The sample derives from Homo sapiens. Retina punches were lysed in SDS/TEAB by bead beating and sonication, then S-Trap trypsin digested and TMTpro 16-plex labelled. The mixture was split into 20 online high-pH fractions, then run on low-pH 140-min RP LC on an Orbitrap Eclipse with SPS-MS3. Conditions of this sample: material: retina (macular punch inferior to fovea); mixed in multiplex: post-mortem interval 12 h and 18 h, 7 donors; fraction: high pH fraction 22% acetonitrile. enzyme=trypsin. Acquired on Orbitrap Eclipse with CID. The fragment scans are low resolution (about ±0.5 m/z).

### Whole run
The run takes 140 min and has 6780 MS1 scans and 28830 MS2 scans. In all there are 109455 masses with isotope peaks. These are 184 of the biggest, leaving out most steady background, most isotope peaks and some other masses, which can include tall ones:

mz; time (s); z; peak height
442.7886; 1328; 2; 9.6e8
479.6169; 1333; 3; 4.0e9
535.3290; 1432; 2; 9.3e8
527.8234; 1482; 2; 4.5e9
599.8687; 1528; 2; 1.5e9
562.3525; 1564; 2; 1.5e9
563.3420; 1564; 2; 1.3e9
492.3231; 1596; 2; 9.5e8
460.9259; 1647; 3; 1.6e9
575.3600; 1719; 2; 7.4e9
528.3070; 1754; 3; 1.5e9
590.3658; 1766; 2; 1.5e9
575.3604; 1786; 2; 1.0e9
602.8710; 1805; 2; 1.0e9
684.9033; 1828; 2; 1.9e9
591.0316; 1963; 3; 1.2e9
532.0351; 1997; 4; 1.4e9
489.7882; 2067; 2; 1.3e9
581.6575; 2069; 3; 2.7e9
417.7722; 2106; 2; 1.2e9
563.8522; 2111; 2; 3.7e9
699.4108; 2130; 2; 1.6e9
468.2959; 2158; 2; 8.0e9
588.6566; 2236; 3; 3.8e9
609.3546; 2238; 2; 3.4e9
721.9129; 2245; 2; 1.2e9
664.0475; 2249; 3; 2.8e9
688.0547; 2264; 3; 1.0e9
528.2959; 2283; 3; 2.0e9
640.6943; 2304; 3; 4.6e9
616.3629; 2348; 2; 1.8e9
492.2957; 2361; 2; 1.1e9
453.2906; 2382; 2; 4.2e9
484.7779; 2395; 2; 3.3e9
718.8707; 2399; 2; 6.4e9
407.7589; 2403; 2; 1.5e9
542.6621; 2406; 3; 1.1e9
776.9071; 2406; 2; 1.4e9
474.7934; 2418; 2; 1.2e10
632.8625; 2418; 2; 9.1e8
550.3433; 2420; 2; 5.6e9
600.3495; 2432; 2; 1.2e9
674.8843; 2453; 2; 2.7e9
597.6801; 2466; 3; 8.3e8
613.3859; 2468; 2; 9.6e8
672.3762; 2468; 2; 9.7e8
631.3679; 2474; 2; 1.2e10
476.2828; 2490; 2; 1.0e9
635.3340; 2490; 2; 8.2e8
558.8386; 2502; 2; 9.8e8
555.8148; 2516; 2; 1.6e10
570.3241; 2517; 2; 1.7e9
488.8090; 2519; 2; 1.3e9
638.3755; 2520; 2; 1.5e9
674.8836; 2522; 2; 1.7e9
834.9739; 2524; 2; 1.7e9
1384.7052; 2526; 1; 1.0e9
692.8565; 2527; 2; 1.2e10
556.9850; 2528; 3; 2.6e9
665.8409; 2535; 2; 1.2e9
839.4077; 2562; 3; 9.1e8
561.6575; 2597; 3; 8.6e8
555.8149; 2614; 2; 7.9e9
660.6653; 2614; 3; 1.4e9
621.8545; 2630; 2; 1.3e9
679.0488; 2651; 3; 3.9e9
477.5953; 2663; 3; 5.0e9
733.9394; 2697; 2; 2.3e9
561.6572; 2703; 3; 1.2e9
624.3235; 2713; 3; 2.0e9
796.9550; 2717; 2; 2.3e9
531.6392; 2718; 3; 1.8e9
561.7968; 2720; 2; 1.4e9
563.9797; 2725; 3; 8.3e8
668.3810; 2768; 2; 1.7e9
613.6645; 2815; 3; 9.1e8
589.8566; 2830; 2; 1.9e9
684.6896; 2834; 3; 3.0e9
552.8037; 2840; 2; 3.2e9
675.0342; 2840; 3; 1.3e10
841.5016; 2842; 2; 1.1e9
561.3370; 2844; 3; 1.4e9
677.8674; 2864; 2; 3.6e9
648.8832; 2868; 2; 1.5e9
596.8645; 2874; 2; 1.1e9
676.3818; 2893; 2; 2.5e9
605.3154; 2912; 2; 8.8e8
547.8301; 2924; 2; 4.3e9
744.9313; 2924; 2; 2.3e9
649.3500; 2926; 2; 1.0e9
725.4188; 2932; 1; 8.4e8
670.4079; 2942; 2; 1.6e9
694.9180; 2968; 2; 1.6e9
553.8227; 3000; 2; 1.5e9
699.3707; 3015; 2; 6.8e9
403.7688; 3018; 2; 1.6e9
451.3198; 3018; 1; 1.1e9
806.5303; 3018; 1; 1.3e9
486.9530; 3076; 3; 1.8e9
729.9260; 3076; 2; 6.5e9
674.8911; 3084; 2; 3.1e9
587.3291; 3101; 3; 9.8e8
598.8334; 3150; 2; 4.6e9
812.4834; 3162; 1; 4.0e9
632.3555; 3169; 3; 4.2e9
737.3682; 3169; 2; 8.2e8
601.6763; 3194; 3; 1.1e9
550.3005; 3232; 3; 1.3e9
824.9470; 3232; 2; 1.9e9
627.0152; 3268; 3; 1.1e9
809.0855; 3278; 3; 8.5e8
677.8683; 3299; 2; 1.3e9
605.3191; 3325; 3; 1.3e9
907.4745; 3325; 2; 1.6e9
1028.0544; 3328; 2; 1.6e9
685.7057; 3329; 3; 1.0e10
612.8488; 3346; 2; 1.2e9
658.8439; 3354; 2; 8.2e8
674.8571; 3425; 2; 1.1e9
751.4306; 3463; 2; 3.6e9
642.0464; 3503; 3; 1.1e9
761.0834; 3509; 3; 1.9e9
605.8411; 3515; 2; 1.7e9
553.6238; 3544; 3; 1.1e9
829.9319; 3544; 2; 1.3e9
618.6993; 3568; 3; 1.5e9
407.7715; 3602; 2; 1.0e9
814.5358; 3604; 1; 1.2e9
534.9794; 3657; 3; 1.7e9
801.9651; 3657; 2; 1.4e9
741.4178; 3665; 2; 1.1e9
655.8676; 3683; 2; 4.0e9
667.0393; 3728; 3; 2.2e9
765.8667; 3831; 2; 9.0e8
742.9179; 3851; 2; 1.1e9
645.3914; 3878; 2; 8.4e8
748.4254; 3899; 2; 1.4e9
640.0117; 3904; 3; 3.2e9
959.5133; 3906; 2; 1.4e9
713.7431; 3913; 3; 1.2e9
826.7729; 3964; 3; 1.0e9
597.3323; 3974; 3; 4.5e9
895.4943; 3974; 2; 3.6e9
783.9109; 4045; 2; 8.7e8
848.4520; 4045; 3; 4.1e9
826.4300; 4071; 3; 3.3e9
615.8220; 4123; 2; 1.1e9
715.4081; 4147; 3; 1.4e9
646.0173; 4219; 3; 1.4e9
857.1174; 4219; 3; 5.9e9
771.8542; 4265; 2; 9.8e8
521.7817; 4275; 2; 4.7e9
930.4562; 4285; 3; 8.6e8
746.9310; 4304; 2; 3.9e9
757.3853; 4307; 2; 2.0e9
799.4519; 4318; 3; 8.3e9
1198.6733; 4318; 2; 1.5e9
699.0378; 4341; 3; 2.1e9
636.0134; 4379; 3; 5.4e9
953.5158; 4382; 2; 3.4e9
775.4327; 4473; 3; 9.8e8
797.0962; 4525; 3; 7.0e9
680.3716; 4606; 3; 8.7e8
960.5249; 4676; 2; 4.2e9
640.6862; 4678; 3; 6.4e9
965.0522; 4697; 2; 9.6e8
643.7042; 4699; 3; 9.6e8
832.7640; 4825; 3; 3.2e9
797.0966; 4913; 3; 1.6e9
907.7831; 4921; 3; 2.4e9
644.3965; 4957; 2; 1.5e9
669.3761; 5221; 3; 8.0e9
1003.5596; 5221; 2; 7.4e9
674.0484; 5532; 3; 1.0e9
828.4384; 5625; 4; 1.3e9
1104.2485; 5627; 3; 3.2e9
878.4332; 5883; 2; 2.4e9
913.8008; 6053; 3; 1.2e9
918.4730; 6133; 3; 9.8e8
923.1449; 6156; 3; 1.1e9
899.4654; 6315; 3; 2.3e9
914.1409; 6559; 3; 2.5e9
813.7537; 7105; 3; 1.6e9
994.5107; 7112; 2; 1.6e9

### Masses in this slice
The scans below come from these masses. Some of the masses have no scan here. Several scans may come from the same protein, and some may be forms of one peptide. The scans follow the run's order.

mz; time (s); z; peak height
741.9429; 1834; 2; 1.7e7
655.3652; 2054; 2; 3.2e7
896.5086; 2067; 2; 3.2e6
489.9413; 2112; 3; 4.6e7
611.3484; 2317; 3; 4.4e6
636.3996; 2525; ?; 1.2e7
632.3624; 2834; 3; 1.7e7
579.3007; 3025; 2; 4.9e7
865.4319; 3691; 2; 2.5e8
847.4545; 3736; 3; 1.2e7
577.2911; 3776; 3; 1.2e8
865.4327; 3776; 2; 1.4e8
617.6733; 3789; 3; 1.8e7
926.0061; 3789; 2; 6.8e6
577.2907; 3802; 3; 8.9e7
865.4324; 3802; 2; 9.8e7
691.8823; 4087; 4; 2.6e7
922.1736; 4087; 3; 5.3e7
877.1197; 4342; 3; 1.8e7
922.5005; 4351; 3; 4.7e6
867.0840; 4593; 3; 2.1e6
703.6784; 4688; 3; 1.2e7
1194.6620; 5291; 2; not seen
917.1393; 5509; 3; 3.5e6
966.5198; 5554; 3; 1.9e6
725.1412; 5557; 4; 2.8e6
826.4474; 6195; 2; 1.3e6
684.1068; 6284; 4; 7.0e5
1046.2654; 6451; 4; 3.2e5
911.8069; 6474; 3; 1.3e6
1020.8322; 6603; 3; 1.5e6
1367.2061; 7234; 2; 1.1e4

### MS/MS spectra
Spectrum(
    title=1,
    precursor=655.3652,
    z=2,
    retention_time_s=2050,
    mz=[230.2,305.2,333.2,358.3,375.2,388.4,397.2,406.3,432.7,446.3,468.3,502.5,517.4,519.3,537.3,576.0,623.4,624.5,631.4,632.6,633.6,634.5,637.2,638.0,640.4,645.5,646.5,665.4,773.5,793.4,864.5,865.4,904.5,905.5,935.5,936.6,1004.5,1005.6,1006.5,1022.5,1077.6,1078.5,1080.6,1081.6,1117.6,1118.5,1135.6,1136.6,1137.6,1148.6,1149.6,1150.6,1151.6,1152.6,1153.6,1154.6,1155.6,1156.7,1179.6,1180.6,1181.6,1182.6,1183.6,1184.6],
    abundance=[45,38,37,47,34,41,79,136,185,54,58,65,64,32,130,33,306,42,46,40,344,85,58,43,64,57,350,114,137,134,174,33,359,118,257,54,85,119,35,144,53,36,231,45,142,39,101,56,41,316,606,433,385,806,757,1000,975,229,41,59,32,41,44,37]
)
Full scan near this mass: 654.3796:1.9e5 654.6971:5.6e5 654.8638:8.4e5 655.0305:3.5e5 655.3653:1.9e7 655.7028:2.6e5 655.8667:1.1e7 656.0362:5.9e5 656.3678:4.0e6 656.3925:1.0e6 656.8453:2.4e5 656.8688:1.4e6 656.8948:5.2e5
Sequence: [TMTpro]-TMQQAASLR
Assignment confidence: 99%
From: Retinaldehyde-binding protein 1 (RLBP1, P12271)
Annotated peaks:
| m/z | ion |
|---|---|
| 904.5 | y8 |
| 646.5 | prec-H2O++ |
| 935.5 | b6 |
| 864.5 | b5 |
| 1022.5 | b7 |
| 1117.6 | b8-H2O |
| 773.5 | y7 |
| 406.3 | b1 |
| 793.4 | b4 |
| 537.3 | b2 |
| 1005.6 | b7-NH3 |
| 905.5 | y8 13C |
| 665.4 | b3 |
| 1135.6 | b8 |
| 1004.5 | b7-H2O |
| 517.4 | y5 |
| 645.5 | y6 |
| 1136.6 | b8 13C |
| 936.6 | b6 13C |
| 446.3 | y4 |
| 358.3 | y3-NH3 |
| 1006.5 | b7-NH3 13C |
| 375.2 | y3 |
| 865.4 | b5 13C |
| 519.3 | b2-H2O |

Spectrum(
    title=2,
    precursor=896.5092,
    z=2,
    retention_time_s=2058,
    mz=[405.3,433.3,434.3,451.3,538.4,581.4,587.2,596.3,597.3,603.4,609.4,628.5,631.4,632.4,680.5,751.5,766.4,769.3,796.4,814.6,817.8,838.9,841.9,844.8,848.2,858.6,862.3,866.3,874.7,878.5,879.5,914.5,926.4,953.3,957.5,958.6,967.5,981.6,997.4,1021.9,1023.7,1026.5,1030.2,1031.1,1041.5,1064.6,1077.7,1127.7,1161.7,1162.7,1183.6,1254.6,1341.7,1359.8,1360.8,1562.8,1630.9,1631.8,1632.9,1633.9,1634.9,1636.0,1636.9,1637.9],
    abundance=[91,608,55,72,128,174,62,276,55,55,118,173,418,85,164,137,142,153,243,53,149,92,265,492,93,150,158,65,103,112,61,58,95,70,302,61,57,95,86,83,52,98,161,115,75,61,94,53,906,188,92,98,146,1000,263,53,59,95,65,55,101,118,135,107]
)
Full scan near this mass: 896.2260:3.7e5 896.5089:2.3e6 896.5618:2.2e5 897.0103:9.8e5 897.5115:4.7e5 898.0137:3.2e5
Sequence: [TMTpro]-QPTPPSEAAASK[TMTpro]
Assignment confidence: 99%
From: Kinectin (KTN1, Q86UP2)
Annotated peaks:
| m/z | ion |
|---|---|
| 1359.8 | y11 |
| 1161.7 | y9 |
| 433.3 | b1 |
| 631.4 | b3 |
| 1360.8 | y11 13C |
| 1162.7 | y9 13C |
| 581.4 | y9++ |
| 680.5 | y4 |
| 1341.7 | b11 |
| 751.5 | y5 |
| 538.4 | y2 |
| 609.4 | y3 |
| 1254.6 | b10 |
| 1183.6 | b9 |
| 405.3 | a1 |
| 632.4 | b3 13C |
| 1041.5 | b7 |
| 451.3 | y1 |
| 1064.6 | y8 |
| 967.5 | y7 |
| 603.4 | a3 |
| 1023.7 | b7-H2O |

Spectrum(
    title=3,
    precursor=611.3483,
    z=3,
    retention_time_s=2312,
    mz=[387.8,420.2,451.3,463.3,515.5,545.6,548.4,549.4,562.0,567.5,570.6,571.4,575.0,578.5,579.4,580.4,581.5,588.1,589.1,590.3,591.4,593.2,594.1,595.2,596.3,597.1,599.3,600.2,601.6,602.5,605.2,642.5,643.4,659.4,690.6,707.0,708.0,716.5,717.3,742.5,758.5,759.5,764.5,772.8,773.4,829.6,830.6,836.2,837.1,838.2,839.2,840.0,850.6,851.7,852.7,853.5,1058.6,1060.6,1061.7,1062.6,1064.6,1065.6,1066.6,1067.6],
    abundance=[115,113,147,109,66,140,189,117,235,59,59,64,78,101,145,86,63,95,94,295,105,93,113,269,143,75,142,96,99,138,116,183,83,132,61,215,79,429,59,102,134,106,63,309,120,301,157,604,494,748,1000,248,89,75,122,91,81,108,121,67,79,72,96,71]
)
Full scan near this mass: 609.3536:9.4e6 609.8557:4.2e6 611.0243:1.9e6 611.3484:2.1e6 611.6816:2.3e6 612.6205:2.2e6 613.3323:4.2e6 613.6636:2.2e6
Sequence: [TMTpro]-SRPESTQVQNILR
Assignment confidence: 99%
From: Geranylgeranyl pyrophosphate synthase (GGPS1, O95749)
Annotated peaks:
| m/z | ion |
|---|---|
| 716.5 | b10++ |
| 772.8 | b11++ |
| 829.6 | b12++ |
| 595.2 | b8++ |
| 548.4 | b2 |
| 659.4 | b9++ |
| 387.8 | b4++ |
| 742.5 | y6 |
| 1058.6 | y9 |
| 515.5 | y4 |

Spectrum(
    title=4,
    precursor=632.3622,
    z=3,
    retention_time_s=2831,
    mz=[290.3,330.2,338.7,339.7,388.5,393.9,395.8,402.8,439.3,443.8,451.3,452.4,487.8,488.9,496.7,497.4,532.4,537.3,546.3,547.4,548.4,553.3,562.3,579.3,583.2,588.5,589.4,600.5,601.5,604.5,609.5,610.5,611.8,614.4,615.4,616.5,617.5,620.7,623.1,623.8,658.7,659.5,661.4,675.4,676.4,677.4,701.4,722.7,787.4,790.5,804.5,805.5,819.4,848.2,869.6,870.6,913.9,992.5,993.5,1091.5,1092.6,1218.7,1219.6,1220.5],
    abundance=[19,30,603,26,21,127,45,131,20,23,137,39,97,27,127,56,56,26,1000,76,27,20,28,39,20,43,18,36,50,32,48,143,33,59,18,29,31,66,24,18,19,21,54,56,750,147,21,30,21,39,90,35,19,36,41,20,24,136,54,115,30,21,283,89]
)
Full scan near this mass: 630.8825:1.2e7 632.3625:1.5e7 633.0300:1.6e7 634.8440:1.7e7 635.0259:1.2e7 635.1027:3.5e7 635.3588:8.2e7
Sequence: [TMTpro]-SLGVESDVQPQK[TMTpro]
Assignment confidence: 99%
From: Stonin-1 (STON1, Q9Y6Q2)
Annotated peaks:
| m/z | ion |
|---|---|
| 546.3 | b8++ |
| 676.4 | y3 |
| 338.7 | y3++ |
| 1219.6 | b9 |
| 677.4 | y3 13C |
| 610.5 | b9++ |
| 451.3 | y1 |
| 992.5 | b7 |
| 402.8 | y4++ |
| 496.7 | b7++ |
| 1091.5 | b8 |
| 487.8 | b7-H2O++ |
| 804.5 | y4 |
| 1220.5 | b9 13C |
| 661.4 | b4 |
| 993.5 | b7 13C |
| 790.5 | b5 |
| 579.3 | y2 |
| 805.5 | y4 13C |
| 1092.6 | b8 13C |
| 787.4 | y4-NH3 |
| 439.3 | b6++ |
| 553.3 | y7++ |

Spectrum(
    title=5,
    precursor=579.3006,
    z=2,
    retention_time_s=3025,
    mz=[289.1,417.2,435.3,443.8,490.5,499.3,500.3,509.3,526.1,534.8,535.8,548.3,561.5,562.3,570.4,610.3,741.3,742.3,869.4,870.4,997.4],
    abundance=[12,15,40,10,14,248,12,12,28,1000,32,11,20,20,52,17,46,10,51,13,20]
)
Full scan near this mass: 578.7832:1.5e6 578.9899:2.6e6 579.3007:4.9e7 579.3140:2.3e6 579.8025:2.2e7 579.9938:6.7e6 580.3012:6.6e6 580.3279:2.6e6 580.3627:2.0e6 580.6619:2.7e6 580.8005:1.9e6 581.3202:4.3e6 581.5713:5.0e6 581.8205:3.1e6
Sequence: [TMTpro]-GFTMQQAA
Assignment confidence: 90%
From: Retinaldehyde-binding protein 1 (RLBP1, P12271)
Annotated peaks:
| m/z | ion |
|---|---|
| 499.3 | b6++ |
| 570.4 | prec-H2O++ |
| 869.4 | b5 |
| 741.3 | b4 |
| 610.3 | b3 |
| 870.4 | b5 13C |
| 509.3 | b2 |
| 289.1 | y3 |
| 742.3 | b4 13C |

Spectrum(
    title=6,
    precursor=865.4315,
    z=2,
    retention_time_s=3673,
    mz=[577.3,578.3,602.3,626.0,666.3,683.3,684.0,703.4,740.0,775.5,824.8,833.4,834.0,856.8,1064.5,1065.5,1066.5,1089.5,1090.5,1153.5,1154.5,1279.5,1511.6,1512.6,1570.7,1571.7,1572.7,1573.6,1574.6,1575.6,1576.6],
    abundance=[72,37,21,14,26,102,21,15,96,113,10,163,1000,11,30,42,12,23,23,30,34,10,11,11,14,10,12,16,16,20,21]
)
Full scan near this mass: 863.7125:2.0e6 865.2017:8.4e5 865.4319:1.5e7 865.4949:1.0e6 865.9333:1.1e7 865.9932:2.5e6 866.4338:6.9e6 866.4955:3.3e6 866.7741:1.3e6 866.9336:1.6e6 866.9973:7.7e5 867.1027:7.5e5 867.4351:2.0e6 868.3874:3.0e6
Sequence: [TMTpro]-M[Oxidation]VDMLQDSFPAR
Assignment confidence: 60%
From: Retinaldehyde-binding protein 1 (RLBP1, P12271), if the peptide is right
Annotated peaks:
| m/z | ion |
|---|---|
| 577.3 | y5 |
| 578.3 | y5 13C |
| 1064.5 | y9 |
| 1153.5 | b7 |
| 666.3 | b3 |

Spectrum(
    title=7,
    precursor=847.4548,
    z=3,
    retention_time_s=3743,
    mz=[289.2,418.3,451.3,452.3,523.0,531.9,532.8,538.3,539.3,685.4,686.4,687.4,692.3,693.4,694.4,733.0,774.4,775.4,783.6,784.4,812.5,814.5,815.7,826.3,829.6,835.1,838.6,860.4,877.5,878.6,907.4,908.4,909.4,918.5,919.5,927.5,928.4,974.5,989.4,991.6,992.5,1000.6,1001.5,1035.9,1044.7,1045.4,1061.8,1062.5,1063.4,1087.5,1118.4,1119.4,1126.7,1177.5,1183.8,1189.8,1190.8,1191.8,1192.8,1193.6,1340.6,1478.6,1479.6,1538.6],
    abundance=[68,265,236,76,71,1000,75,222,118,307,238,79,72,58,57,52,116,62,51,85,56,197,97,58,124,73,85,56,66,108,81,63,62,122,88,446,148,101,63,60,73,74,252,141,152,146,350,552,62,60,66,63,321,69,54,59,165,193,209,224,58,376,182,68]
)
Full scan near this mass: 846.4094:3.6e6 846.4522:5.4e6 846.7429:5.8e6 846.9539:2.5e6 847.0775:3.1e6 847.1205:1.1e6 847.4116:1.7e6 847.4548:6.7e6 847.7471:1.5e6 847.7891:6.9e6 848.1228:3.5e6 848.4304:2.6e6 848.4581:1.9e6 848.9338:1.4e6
Sequence: [TMTpro]-IPTNDELLYDPEK[TMTpro]DNR
Assignment confidence: 99%
From: E2F-associated phosphoprotein (EAPP, Q56P03)
Annotated peaks:
| m/z | ion |
|---|---|
| 531.9 | y6++ |
| 1062.5 | y6 |
| 1478.6 | b10 |
| 1061.8 | y15++ |
| 1126.7 | b14++ |
| 418.3 | b1 |
| 1479.6 | b10 13C |
| 1044.7 | y6-H2O |
| 974.5 | b6 |
| 1177.5 | y7 |
| 289.2 | y2 |
| 1063.4 | y6 13C |
| 1087.5 | b7 |
| 1340.6 | y8 |

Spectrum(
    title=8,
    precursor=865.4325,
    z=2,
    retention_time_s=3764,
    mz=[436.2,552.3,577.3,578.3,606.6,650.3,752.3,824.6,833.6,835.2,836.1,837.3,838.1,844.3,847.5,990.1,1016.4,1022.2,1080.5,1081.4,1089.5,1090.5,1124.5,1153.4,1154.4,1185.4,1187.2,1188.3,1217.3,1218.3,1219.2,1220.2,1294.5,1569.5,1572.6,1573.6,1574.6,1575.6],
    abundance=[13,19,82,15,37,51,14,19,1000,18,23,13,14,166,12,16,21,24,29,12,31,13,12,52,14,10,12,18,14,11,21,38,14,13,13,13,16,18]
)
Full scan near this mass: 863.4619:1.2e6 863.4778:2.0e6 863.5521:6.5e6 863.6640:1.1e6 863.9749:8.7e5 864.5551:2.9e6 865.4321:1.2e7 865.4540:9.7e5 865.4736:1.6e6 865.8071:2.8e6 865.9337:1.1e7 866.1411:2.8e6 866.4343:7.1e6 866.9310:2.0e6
Sequence: [TMTpro]-MVDM[Oxidation]LQDSFPAR
Assignment confidence: 90%
From: Retinaldehyde-binding protein 1 (RLBP1, P12271)
Annotated peaks:
| m/z | ion |
|---|---|
| 577.3 | y5 |
| 1153.4 | b7 |
| 650.3 | b3 |
| 1080.5 | y9 |
| 578.3 | y5 13C |
| 1154.4 | b7 13C |
| 436.2 | b1 |
| 1081.4 | y9 13C |

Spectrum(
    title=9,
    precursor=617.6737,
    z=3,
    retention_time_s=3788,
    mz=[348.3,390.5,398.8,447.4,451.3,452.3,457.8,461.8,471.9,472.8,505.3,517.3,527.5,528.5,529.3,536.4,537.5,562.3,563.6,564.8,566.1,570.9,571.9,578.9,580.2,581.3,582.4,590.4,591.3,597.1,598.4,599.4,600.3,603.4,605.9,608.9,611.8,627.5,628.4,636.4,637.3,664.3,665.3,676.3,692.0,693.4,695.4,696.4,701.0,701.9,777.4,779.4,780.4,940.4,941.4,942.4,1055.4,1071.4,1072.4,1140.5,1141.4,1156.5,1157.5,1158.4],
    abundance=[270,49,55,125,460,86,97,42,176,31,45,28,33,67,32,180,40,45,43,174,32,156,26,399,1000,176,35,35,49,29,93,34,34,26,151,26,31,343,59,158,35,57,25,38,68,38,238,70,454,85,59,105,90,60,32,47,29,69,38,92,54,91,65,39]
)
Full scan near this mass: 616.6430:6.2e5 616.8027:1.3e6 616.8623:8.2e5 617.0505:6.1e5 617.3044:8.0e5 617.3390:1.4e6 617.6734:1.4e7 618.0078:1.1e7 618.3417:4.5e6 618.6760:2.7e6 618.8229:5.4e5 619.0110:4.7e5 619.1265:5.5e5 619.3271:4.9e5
Sequence: [TMTpro]-VIM[Oxidation]DYESLEK[TMTpro]
Assignment confidence: 99%
From: Purine nucleoside phosphorylase (PNP, P00491)
Annotated peaks:
| m/z | ion |
|---|---|
| 580.2 | y2 |
| 451.3 | y1 |
| 701.0 | b9++ |
| 627.5 | b8-H2O++ |
| 536.4 | b6++ |
| 581.3 | y2 13C |
| 471.9 | b5++ |
| 636.4 | b8++ or a3 |
| 570.9 | b7-H2O++ |
| 779.4 | b4 |
| 1140.5 | b7-H2O |
| 452.3 | y1 13C |
| 1071.4 | b6 |
| 664.3 | b3 |
| 1141.4 | b7-H2O 13C |
| 942.4 | b5 |
| 562.3 | y2-H2O |
| 676.3 | y3-NH3 |
| 693.4 | y3 |
| 517.3 | b2 |
| 665.3 | b3 13C |

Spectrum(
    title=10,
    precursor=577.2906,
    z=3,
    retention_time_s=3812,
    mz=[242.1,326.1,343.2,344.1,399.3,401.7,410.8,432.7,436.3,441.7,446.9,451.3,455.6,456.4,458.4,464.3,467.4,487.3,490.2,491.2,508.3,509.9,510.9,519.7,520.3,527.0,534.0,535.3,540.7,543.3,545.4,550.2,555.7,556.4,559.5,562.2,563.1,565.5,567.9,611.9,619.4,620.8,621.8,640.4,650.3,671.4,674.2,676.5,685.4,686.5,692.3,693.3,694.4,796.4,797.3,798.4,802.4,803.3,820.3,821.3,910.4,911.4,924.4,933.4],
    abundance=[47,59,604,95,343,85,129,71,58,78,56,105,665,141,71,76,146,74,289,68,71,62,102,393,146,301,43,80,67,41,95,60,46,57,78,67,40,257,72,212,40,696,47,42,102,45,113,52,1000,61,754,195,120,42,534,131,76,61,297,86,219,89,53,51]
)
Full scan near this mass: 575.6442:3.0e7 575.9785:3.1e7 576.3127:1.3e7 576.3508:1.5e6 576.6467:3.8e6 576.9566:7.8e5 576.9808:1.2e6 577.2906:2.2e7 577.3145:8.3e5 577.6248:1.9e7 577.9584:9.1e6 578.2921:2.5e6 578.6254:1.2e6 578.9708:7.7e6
Sequence: [TMTpro]-MVDM[Oxidation]LQDSFPAR
Assignment confidence: 95%
Also possible: [TMTpro]-M[Oxidation]VDMLQDSFPAR (5%)
These differ only in where the modification sits.
From: Retinaldehyde-binding protein 1 (RLBP1, P12271)
Annotated peaks (top candidate):
| m/z | ion |
|---|---|
| 685.4 | b9-H2O++ |
| 692.3 | y6 |
| 620.8 | b8++ |
| 343.2 | y3 |
| 797.3 | b4 |
| 519.7 | b6++ |
| 399.3 | b4++ |
| 820.3 | y7 |
| 490.2 | y4 |
| 910.4 | b5 |
| 611.9 | b8-H2O++ |
| 693.3 | y6 13C |
| 467.4 | y8++ |
| 798.4 | b4 13C |
| 410.8 | y7++ |
| 510.9 | b6-H2O++ |
| 650.3 | b3 |
| 911.4 | b5 13C |
| 821.3 | y7 13C |
| 401.7 | y7-H2O++ |
| 535.3 | b2 |
| 802.4 | y7-H2O |
| 491.2 | y4 13C |
| 540.7 | y9++ |
| 326.1 | y3-NH3 |
| 436.3 | b1 |
| 933.4 | y8 |

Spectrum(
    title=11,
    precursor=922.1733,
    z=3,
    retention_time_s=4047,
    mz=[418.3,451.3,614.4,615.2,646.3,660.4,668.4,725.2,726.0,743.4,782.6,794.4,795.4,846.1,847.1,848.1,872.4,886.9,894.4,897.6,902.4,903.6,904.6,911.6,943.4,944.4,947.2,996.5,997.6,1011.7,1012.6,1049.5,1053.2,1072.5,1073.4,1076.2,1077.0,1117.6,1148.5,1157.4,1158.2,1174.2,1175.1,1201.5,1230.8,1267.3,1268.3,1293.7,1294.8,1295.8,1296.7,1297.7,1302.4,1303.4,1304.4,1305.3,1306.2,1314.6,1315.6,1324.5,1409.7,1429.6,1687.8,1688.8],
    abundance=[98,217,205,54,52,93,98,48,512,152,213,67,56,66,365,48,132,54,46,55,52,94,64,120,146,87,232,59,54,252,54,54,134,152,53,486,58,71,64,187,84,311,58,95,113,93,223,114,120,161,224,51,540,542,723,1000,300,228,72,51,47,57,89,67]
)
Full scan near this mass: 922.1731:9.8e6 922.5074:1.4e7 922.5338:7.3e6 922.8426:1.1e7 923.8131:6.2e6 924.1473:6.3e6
Sequence: [TMTpro]-ILENEK[TMTpro]DLEEAEEYK[TMTpro]
Assignment confidence: 99%
From: Tubulin-specific chaperone A (TBCA, O75347)
Annotated peaks:
| m/z | ion |
|---|---|
| 726.0 | b7++ |
| 1076.2 | b13++ |
| 847.1 | b9++ |
| 1174.2 | y14++ |
| 1011.7 | b12++ |
| 947.2 | b11++ |
| 1314.6 | y8 |
| 451.3 | y1 |
| 782.6 | b8++ |
| 614.4 | y2 |
| 1157.4 | b14++ |
| 743.4 | y3 |
| 1072.5 | y6 |
| 943.4 | y5 |
| 1053.2 | y12++ |
| 872.4 | y4 |
| 911.6 | b10++ |
| 668.4 | b6++ |
| 418.3 | b1 |
| 1201.5 | y7 |
| 903.6 | b5 |
| 660.4 | b3 |
| 944.4 | y5 13C |
| 1315.6 | y8 13C |
| 1117.6 | y13++ |
| 1148.5 | b14-H2O++ |
| 904.6 | b5 13C |
| 996.5 | y11++ |
| 1429.6 | y9 |
| 615.2 | y2 13C |
| 1073.4 | y6 13C |
| 902.4 | b10-H2O++ |

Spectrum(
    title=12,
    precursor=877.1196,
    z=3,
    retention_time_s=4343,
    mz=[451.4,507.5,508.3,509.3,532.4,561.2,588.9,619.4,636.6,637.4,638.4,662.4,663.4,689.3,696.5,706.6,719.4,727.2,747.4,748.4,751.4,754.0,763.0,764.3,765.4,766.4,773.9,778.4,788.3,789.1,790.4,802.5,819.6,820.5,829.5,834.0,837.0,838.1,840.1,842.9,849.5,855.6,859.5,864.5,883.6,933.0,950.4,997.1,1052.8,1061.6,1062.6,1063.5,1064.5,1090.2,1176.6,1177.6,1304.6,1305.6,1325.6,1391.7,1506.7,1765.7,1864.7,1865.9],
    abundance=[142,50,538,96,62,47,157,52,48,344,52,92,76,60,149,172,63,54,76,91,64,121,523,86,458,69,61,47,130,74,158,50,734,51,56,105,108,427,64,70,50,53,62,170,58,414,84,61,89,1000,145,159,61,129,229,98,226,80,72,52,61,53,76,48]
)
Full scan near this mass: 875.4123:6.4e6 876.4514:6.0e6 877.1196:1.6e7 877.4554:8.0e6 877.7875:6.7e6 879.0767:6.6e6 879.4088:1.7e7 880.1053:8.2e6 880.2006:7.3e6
Sequence: [TMTpro]-EDLGAC[Carbamidomethyl]LLQSDC[Carbamidomethyl]VVQEGK[TMTpro]
Assignment confidence: 99%
From: Cytochrome c oxidase assembly factor 5 (COA5, Q86WW8)
Annotated peaks:
| m/z | ion |
|---|---|
| 1061.6 | b16++ |
| 508.3 | y2 |
| 765.4 | y4 |
| 933.0 | b14++ |
| 637.4 | y3 |
| 1176.6 | b8 |
| 1304.6 | b9 |
| 864.5 | y5 |
| 1063.5 | b7 |
| 790.4 | b5 |
| 588.9 | b8++ |
| 696.5 | b10++ |
| 451.4 | y1 |
| 1090.2 | b17++ or y17-NH3++ |
| 754.0 | b11++ |
| 834.0 | b12++ |
| 1177.6 | b8 13C |
| 509.3 | y2 13C |
| 662.4 | b3 |
| 748.4 | y4-NH3 |
| 1052.8 | b16-H2O++ |
| 950.4 | b6 |
| 1305.6 | b9 13C |
| 747.4 | y4-H2O |
| 1325.6 | y9 |
| 766.4 | y4 13C |
| 719.4 | b4 |
| 1506.7 | b11 |
| 997.1 | b15++ |
| 1064.5 | b7 13C |
| 883.6 | b13++ |
| 727.2 | y10++ |
| 1765.7 | b13 |
| 1391.7 | b10 |
| 619.4 | y3-H2O |
| 638.4 | y3 13C |

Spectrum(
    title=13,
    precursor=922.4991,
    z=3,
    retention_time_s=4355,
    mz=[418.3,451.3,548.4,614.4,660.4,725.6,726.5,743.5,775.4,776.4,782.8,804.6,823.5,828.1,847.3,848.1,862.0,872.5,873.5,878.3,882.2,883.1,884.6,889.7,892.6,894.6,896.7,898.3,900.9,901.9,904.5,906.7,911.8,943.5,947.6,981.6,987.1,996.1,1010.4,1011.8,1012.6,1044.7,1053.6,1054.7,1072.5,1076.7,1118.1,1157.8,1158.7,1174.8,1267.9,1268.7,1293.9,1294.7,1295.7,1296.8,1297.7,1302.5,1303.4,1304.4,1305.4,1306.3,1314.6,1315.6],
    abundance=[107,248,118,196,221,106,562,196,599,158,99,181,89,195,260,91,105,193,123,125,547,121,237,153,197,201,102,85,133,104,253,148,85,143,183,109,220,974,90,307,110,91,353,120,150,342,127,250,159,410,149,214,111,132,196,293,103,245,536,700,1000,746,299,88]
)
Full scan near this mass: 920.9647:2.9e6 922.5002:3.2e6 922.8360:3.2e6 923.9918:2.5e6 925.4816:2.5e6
Compared with scan 11, this peptide measures about 0.98 Da heavier. Shared peaks include that scan's y3, y4, y5, y6, y8, y11++, y12++ and y13++.
Sequence: [TMTpro]-ILEN[Deamidated]EK[TMTpro]DLEEAEEYK[TMTpro]
Assignment confidence: 99%
From: Tubulin-specific chaperone A (TBCA, O75347)
Annotated peaks:
| m/z | ion |
|---|---|
| 996.1 | y11++ |
| 775.4 | b4 |
| 726.5 | b7++ |
| 1174.8 | y14++ |
| 1053.6 | y12++ |
| 1076.7 | b13++ |
| 1011.8 | b12++ |
| 1314.6 | y8 |
| 904.5 | b5 |
| 451.3 | y1 |
| 660.4 | b3 |
| 614.4 | y2 |
| 743.5 | y3 |
| 872.5 | y4 |
| 947.6 | b11++ |
| 776.4 | b4 13C |
| 1072.5 | y6 |
| 943.5 | y5 |
| 1118.1 | y13++ |
| 873.5 | y4 13C |
| 418.3 | b1 |
| 1315.6 | y8 13C |

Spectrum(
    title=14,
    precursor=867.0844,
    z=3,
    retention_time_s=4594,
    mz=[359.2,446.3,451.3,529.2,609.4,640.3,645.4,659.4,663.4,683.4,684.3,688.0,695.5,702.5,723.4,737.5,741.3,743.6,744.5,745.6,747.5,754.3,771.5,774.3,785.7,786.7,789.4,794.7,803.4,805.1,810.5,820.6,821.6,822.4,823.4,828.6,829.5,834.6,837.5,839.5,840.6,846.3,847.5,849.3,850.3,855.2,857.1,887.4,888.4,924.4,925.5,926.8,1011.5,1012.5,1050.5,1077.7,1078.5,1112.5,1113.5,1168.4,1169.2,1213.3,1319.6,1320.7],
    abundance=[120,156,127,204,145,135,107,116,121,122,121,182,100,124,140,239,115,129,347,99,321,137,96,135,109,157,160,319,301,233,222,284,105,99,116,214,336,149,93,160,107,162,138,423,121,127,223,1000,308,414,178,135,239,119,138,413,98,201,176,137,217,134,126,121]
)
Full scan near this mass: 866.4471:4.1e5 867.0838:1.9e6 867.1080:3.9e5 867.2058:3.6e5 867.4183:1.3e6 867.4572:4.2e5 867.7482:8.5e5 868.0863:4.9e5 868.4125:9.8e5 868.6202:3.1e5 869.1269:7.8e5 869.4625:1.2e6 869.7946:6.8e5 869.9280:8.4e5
Sequence: [TMTpro]-SS[Phospho]SQIPEGFGLTSGGSNYSLAR
Assignment confidence: 40%
Also possible: [TMTpro]-SSS[Phospho]QIPEGFGLTSGGSNYSLAR (35%); [TMTpro]-S[Phospho]SSQIPEGFGLTSGGSNYSLAR (25%)
These differ only in where the modification sits.
From: WD repeat-containing protein 7 (WDR7, Q9Y4E6)
Annotated peaks (top candidate):
| m/z | ion |
|---|---|
| 887.4 | b5 |
| 924.4 | y9 |
| 1077.7 | b18++ |
| 744.5 | b11++ |
| 829.5 | b13-H2O++ |
| 794.7 | b12++ |
| 888.4 | b5 13C |
| 1011.5 | y10 |
| 857.1 | y17++ |
| 810.5 | y7 |
| 1112.5 | y11 |
| 925.5 | y9 13C |
| 789.4 | b5-H3PO4 or b13-H3PO4++ |
| 446.3 | y4 |
| 834.6 | prec-H3PO4+++ |
| 609.4 | y5 |
| 723.4 | y6 |
| 774.3 | b4 |
| 1213.3 | b21++ |
| 359.2 | y3 |
| 1012.5 | y10 13C |
| 695.5 | b11-H3PO4++ |

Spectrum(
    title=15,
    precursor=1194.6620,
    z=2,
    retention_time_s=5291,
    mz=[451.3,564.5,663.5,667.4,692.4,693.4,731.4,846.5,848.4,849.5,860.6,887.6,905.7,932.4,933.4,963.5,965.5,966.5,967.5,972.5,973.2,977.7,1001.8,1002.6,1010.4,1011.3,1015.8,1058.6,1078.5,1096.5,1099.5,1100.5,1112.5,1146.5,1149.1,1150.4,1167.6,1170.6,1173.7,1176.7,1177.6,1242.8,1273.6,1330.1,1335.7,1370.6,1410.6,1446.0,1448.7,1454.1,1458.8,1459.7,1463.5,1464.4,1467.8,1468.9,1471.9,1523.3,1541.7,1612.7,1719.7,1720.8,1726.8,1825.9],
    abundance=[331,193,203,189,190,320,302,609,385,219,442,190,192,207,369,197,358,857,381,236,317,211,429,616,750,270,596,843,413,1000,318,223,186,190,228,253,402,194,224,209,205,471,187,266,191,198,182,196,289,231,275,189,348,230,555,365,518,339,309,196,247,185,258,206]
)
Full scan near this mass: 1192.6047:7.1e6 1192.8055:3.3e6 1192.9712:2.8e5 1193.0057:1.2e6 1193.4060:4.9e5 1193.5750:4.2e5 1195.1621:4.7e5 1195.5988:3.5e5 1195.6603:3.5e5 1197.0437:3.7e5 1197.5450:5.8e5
Sequence: [TMTpro]-EASSASQFEELEIVLK[TMTpro]
Assignment confidence: 90%
From: Kinectin (KTN1, Q86UP2)
Annotated peaks:
| m/z | ion |
|---|---|
| 965.5 | b7 |
| 451.3 | y1 |
| 663.5 | y3 |
| 1370.6 | b10 |
| 1612.7 | b12 |
| 564.5 | y2 |
| 905.7 | y5 |
| 887.6 | y5-H2O |
| 1112.5 | b8 |

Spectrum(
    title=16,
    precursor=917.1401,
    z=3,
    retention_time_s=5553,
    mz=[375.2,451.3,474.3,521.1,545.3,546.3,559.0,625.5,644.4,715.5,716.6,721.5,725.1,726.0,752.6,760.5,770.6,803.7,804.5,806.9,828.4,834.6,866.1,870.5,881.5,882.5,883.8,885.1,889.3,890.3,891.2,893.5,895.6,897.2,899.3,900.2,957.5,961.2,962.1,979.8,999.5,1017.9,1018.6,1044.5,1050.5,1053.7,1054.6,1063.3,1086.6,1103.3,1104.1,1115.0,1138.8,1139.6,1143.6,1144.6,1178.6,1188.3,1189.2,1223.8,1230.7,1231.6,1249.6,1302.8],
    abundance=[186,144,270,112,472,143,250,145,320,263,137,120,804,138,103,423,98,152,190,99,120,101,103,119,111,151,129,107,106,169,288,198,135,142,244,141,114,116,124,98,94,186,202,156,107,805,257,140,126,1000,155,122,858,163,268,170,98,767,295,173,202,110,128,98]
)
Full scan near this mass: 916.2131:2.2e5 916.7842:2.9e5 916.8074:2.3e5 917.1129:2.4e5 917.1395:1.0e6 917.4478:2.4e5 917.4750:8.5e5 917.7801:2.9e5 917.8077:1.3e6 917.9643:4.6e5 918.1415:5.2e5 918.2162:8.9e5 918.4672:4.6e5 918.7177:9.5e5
Sequence: [TMTpro]-ELQEM[Oxidation]VQAQAASGEELAVAVAER
Assignment confidence: 99%
From: Retinaldehyde-binding protein 1 (RLBP1, P12271)
Annotated peaks:
| m/z | ion |
|---|---|
| 1103.3 | b18++ |
| 1138.8 | b19++ |
| 1053.7 | b17++ |
| 725.1 | b10++ |
| 1188.3 | b20++ |
| 545.3 | y5 |
| 760.5 | b11++ |
| 644.4 | y6 |
| 474.3 | y4 |
| 1143.6 | y11 |
| 715.5 | y7 |
| 1230.7 | y12 |
| 375.2 | y3 |
| 1223.8 | b21++ |
| 1144.6 | y11 13C |
| 1044.5 | b17-H2O++ |
| 546.3 | y5 13C |
| 897.2 | b14++ |
| 716.6 | y7 13C |
| 1249.6 | b8 |
| 1086.6 | y10 |
| 828.4 | y8 |
| 957.5 | y9 |
| 1231.6 | y12 13C |
| 1050.5 | b6 |
| 1178.6 | b7 |

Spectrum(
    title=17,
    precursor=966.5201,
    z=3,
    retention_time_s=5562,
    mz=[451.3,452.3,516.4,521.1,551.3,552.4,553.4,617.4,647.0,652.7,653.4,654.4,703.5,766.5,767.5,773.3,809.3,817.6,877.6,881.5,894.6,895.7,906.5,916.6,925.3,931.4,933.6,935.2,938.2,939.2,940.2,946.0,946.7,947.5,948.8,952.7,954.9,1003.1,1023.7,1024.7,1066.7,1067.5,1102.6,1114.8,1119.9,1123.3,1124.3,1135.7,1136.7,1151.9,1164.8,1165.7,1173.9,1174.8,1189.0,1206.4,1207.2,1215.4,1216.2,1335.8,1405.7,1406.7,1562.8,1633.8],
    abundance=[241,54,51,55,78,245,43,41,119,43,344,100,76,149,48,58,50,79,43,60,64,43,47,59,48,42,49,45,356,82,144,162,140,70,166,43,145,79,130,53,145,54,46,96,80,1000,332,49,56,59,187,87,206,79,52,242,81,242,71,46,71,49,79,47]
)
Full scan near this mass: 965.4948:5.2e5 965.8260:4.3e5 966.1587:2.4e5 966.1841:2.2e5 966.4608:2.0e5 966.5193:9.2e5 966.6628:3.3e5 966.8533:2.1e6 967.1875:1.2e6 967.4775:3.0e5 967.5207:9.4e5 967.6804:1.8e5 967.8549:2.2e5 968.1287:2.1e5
Sequence: [TMTpro]-M[Oxidation]VPEEEQELR[Deamidated]AQLEQLTTK[TMTpro]
Assignment confidence: 95%
From: Retinaldehyde-binding protein 1 (RLBP1, P12271)
Annotated peaks:
| m/z | ion |
|---|---|
| 1123.3 | b16++ |
| 938.2 | b13++ |
| 653.4 | y3 |
| 552.4 | y2 |
| 1215.4 | b18-H2O++ or y18-NH3++ |
| 451.3 | y1 |
| 1173.9 | b17++ or y17++ |
| 1164.8 | b17-H2O++ |
| 766.5 | y4 |
| 1066.7 | b15++ |
| 1023.7 | y6 |
| 647.0 | b8++ |
| 654.4 | y3 13C |
| 817.6 | b11++ |
| 1562.8 | b10 |
| 551.3 | b2 |
| 703.5 | b9++ |
| 1405.7 | b9 |
| 894.6 | y5 |
| 881.5 | b12++ |
| 1136.7 | y7 |
| 1024.7 | y6 13C |
| 1406.7 | b9 13C |
| 767.5 | y4 13C |
| 1633.8 | b11 |
| 906.5 | b5 |
| 1335.8 | y9 |
| 895.7 | y5 13C |
| 553.4 | y2 13C |

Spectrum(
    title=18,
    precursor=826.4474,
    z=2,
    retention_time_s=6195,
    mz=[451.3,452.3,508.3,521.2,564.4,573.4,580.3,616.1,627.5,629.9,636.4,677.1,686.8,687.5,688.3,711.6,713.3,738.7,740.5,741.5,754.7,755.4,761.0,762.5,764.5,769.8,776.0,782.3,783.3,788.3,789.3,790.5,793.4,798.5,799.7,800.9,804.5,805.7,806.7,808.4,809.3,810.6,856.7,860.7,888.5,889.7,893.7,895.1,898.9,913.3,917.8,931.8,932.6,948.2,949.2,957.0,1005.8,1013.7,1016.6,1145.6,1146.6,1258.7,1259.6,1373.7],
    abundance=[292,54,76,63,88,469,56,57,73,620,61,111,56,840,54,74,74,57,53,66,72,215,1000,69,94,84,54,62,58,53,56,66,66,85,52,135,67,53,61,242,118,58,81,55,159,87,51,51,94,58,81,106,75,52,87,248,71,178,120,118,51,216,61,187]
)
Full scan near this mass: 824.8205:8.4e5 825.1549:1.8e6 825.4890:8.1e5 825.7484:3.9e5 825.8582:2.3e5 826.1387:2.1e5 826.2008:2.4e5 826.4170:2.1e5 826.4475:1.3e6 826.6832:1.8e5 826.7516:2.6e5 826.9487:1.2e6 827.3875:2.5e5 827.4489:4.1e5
Sequence: [TMTpro]-LDNLQQEIDFL
Assignment confidence: 99%
From: Keratin, type II cytoskeletal 1 (KRT1, P04264) (or a close relative), a common contaminant
Annotated peaks:
| m/z | ion |
|---|---|
| 1258.7 | b8 |
| 1373.7 | b9 |
| 888.5 | b5 |
| 1016.6 | b6 |
| 1145.6 | b7 |
| 764.5 | y6 |
| 889.7 | b5 13C |
| 1259.6 | b8 13C |
| 636.4 | y5 |
| 1146.6 | b7 13C |

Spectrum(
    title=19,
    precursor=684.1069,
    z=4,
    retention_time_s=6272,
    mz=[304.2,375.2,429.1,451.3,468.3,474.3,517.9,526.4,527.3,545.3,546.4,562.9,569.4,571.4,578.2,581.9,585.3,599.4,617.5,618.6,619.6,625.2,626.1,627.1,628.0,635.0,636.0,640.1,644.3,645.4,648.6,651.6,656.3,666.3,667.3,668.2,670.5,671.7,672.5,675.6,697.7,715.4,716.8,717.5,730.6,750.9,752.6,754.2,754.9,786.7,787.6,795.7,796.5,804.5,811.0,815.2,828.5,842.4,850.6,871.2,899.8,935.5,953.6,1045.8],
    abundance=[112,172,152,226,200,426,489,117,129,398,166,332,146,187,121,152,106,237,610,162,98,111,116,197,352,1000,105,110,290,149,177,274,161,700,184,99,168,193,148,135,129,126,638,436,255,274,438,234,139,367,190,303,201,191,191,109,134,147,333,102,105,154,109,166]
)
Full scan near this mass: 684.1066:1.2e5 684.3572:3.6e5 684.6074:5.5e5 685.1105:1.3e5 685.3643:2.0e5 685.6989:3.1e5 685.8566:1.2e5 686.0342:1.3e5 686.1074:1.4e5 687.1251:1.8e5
Relative to scan 16, this peptide measures about 16.00 Da lighter. Shared peaks include that scan's y3, y4, y5, y6, y7 and y8. Shifted by that mass, divided by the ion's charge: scan 16's b11++ to 752.6, b17++ to 1045.8.
Sequence: [TMTpro]-ELQEMVQAQAASGEELAVAVAER
Assignment confidence: 99%
From: Retinaldehyde-binding protein 1 (RLBP1, P12271)
Annotated peaks:
| m/z | ion |
|---|---|
| 752.6 | b11++ |
| 474.3 | y4 |
| 545.3 | y5 |
| 786.7 | y16++ |
| 850.6 | y17++ |
| 795.7 | b12++ |
| 644.3 | y6 |
| 651.6 | y13++ |
| 750.9 | y15++ |
| 804.5 | b4 |
| 375.2 | y3 |
| 546.4 | y5 13C |
| 1045.8 | b17++ |
| 935.5 | b5 |
| 645.4 | y6 13C |
| 675.6 | b3 |
| 828.5 | y8 |
| 527.3 | y5-H2O |
| 715.4 | y7 |
| 304.2 | y2 |
| 953.6 | b15++ |

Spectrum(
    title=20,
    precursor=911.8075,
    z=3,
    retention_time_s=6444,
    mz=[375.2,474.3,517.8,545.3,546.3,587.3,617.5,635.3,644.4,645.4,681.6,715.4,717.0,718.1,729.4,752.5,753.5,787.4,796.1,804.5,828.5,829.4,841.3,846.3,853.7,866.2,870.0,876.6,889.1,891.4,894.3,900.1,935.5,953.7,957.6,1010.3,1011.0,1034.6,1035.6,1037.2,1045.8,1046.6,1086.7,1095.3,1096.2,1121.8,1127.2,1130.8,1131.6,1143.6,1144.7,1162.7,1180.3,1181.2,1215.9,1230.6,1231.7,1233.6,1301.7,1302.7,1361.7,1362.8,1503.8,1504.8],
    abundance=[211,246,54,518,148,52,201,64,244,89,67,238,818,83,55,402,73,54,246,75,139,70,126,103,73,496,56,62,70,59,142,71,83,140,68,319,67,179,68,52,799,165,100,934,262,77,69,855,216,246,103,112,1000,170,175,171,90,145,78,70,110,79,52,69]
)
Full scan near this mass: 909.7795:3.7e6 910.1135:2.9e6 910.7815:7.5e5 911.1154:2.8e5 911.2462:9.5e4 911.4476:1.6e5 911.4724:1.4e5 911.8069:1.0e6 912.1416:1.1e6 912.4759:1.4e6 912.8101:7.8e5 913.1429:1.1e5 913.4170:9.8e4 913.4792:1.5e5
The same neutral mass as scan 19, at another charge, but 3 min later. Shared peaks include scan 19's b15++, b17++, y3, y4, y5, y6, y7 and y8.
Sequence: [TMTpro]-ELQEMVQAQAASGEELAVAVAER
Assignment confidence: 99%
From: Retinaldehyde-binding protein 1 (RLBP1, P12271)
Annotated peaks:
| m/z | ion |
|---|---|
| 1180.3 | b20++ |
| 1095.3 | b18++ |
| 1130.8 | b19++ |
| 717.0 | b10++ |
| 1045.8 | b17++ |
| 545.3 | y5 |
| 752.5 | b11++ |
| 1010.3 | b16++ |
| 474.3 | y4 |
| 796.1 | b12++ |
| 1143.6 | y11 |
| 644.4 | y6 |
| 715.4 | y7 |
| 375.2 | y3 |
| 617.5 | b8++ |
| 1034.6 | b6 |
| 1215.9 | b21++ |
| 1230.6 | y12 |
| 546.3 | y5 13C |
| 1233.6 | b8 |
| 953.7 | b15++ |
| 828.5 | y8 |
| 1162.7 | b7 |
| 1361.7 | b9 |
| 1086.7 | y10 |
| 1231.7 | y12 13C |
| 645.4 | y6 13C |
| 935.5 | b5 |
| 1362.8 | b9 13C |
| 1301.7 | y13 |
| 1121.8 | b19-H2O++ |
| 804.5 | b4 |
| 900.1 | y18++ |
| 1302.7 | y13 13C |
| 889.1 | b14++ |
| 829.4 | y8 13C |
| 1035.6 | b6 13C |
| 957.6 | y9 |
| 517.8 | b6++ |
| 1503.8 | b11 |

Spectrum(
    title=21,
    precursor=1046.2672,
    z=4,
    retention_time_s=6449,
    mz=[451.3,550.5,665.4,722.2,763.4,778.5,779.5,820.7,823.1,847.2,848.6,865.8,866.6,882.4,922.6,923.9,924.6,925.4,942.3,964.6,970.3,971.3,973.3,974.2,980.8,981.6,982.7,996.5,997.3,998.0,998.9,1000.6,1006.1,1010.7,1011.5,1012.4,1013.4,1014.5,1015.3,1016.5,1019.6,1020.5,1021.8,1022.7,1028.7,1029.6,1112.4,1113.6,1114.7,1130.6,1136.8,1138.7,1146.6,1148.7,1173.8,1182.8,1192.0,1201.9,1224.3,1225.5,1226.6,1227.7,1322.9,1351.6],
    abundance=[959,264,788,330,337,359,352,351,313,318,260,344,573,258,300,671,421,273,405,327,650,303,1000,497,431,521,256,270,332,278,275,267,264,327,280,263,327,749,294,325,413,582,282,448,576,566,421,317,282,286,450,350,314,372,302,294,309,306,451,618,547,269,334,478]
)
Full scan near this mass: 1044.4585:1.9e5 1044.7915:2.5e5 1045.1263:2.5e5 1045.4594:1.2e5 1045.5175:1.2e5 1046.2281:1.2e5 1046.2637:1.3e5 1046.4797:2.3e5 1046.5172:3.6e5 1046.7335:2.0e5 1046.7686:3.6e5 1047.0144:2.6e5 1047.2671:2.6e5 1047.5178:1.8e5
Sequence: [Acetyl]-M[Oxidation]DTC[Carbamidomethyl]GVGYVALGEAGPVGNMTVVDSPGQEVLNQLDVK[TMTpro]
Assignment confidence: 85%
From: General transcription factor 3C polypeptide 2 (GTF3C2, Q8WUA4)
Annotated peaks:
| m/z | ion |
|---|---|
| 451.3 | y1 |
| 665.4 | y3 |
| 1225.5 | b11 |
| 1020.5 | y6 |
| 1224.3 | y20++ |
| 1112.4 | b10 |
| 1019.6 | b20++ |
| 942.3 | b8 |
| 778.5 | y4 |
| 1138.7 | y18++ |
| 722.2 | b6 |
| 1113.6 | b10 13C |
| 550.5 | y2 |

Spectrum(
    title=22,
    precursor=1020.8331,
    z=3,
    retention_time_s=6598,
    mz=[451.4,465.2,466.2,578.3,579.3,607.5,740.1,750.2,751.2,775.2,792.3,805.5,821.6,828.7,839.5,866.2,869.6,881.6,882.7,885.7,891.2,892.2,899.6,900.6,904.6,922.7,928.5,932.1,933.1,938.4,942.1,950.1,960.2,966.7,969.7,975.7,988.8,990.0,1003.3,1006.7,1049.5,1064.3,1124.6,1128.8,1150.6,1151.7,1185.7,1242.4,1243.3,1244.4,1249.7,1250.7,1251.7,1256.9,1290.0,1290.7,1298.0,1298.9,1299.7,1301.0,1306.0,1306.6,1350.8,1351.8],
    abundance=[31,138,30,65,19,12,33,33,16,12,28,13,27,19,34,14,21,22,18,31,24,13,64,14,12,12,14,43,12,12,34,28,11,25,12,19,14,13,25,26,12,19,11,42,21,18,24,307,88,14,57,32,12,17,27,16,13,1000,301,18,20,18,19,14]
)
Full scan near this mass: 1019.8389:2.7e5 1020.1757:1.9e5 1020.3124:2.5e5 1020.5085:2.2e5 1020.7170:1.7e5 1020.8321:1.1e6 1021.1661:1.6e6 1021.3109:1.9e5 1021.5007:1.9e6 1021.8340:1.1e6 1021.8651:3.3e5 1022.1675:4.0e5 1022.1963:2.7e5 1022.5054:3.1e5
Sequence: [TMTpro]-VFVHGDDLSGFYQEIDENILPSDF
Assignment confidence: 90%
From: Retinaldehyde-binding protein 1 (RLBP1, P12271)
Annotated peaks:
| m/z | ion |
|---|---|
| 1298.9 | b20++ |
| 1242.4 | b19++ |
| 465.2 | y4 |
| 578.3 | y5 |
| 740.1 | b11++ |
| 885.7 | b13++ |
| 466.2 | y4 13C |
| 950.1 | b14++ |
| 821.6 | b12++ |
| 1006.7 | b15++ |
| 1185.7 | b18++ |
| 579.3 | y5 13C |

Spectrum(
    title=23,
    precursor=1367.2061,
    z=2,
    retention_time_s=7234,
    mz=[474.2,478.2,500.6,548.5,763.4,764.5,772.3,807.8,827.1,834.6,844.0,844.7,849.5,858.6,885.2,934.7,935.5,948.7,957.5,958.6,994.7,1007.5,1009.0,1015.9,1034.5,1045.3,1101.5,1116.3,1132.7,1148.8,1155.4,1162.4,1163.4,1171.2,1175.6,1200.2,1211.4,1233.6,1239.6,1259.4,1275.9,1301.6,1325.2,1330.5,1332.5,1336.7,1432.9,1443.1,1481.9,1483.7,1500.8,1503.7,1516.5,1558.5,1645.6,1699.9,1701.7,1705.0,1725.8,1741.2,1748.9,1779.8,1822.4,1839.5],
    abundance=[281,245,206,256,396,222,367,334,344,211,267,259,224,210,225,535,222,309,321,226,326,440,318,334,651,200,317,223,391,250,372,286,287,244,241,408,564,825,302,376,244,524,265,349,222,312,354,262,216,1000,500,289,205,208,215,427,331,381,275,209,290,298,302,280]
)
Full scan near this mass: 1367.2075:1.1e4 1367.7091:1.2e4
The same neutral mass as scan 20, in a different charge state, but 13 min later. Shared peaks include scan 20's b6, b7, b8, b11, y4, y9 and y13.
Sequence: [TMTpro]-ELQEMVQAQAASGEELAVAVAER
Assignment confidence: 90%
From: Retinaldehyde-binding protein 1 (RLBP1, P12271)
Annotated peaks:
| m/z | ion |
|---|---|
| 1233.6 | b8 |
| 1034.5 | b6 |
| 1301.6 | y13 |
| 1500.8 | y15 |
| 1699.9 | y17 |
| 1432.9 | b10 |
| 957.5 | y9 |
| 1748.9 | a14 |
| 1503.7 | b11 |
| 1162.4 | b7 |
| 474.2 | y4 |
| 958.6 | y9 13C |

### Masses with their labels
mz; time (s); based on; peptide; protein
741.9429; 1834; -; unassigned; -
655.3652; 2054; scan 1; [TMTpro]-TMQQAASLR; RLBP1
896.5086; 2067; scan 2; [TMTpro]-QPTPPSEAAASK[TMTpro]; KTN1
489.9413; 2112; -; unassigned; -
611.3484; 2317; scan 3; [TMTpro]-SRPESTQVQNILR; GGPS1
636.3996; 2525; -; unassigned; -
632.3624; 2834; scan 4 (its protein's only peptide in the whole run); [TMTpro]-SLGVESDVQPQK[TMTpro]; STON1 (rests on one peptide)
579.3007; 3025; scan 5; [TMTpro]-GFTMQQAA; RLBP1
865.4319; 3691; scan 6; [TMTpro]-M[Oxidation]VDMLQDSFPAR (uncertain); RLBP1, if the peptide is right
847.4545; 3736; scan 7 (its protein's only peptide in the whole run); [TMTpro]-IPTNDELLYDPEK[TMTpro]DNR; EAPP (rests on one peptide)
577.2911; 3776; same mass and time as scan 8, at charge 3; [TMTpro]-MVDM[Oxidation]LQDSFPAR; RLBP1
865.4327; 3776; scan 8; [TMTpro]-MVDM[Oxidation]LQDSFPAR; RLBP1
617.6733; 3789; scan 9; [TMTpro]-VIM[Oxidation]DYESLEK[TMTpro]; PNP
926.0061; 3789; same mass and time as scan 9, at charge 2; [TMTpro]-VIM[Oxidation]DYESLEK[TMTpro]; PNP
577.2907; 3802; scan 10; [TMTpro]-MVDM[Oxidation]LQDSFPAR (site uncertain); RLBP1
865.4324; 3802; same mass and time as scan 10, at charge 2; [TMTpro]-MVDM[Oxidation]LQDSFPAR (site uncertain); RLBP1
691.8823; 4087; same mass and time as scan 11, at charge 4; [TMTpro]-ILENEK[TMTpro]DLEEAEEYK[TMTpro]; TBCA
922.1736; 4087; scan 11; [TMTpro]-ILENEK[TMTpro]DLEEAEEYK[TMTpro]; TBCA
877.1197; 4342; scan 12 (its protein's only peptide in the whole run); [TMTpro]-EDLGAC[Carbamidomethyl]LLQSDC[Carbamidomethyl]VVQEGK[TMTpro]; COA5 (rests on one peptide)
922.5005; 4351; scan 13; [TMTpro]-ILEN[Deamidated]EK[TMTpro]DLEEAEEYK[TMTpro]; TBCA
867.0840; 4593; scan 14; [TMTpro]-SS[Phospho]SQIPEGFGLTSGGSNYSLAR (site uncertain); WDR7
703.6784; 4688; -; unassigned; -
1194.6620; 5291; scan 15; [TMTpro]-EASSASQFEELEIVLK[TMTpro]; KTN1
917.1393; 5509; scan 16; [TMTpro]-ELQEM[Oxidation]VQAQAASGEELAVAVAER; RLBP1
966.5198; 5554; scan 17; [TMTpro]-M[Oxidation]VPEEEQELR[Deamidated]AQLEQLTTK[TMTpro]; RLBP1
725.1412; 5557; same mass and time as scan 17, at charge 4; [TMTpro]-M[Oxidation]VPEEEQELR[Deamidated]AQLEQLTTK[TMTpro]; RLBP1
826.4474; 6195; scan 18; [TMTpro]-LDNLQQEIDFL; KRT1 (or a close relative), a contaminant
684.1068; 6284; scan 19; [TMTpro]-ELQEMVQAQAASGEELAVAVAER; RLBP1
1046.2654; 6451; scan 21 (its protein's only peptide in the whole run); [Acetyl]-M[Oxidation]DTC[Carbamidomethyl]GVGYVALGEAGPVGNMTVVDSPGQEVLNQLDVK[TMTpro]; GTF3C2 (rests on one peptide)
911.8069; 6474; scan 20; [TMTpro]-ELQEMVQAQAASGEELAVAVAER; RLBP1
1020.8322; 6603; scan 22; [TMTpro]-VFVHGDDLSGFYQEIDENILPSDF; RLBP1
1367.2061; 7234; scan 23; [TMTpro]-ELQEMVQAQAASGEELAVAVAER; RLBP1

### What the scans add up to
- Scans 1, 5, 8, 10, 16, 17, 19, 20, 22 and 23: 6 peptides of Retinaldehyde-binding protein 1 (RLBP1, P12271). These scans cover residues 10-28, 65-87, 206-216, 223-234 and 266-289 of its 317 residues. Scan 6 may belong here too.
- Scans 2 and 15: 2 peptides of Kinectin (KTN1, Q86UP2). These scans cover residues 151-162 and 921-936 of its 1357 residues.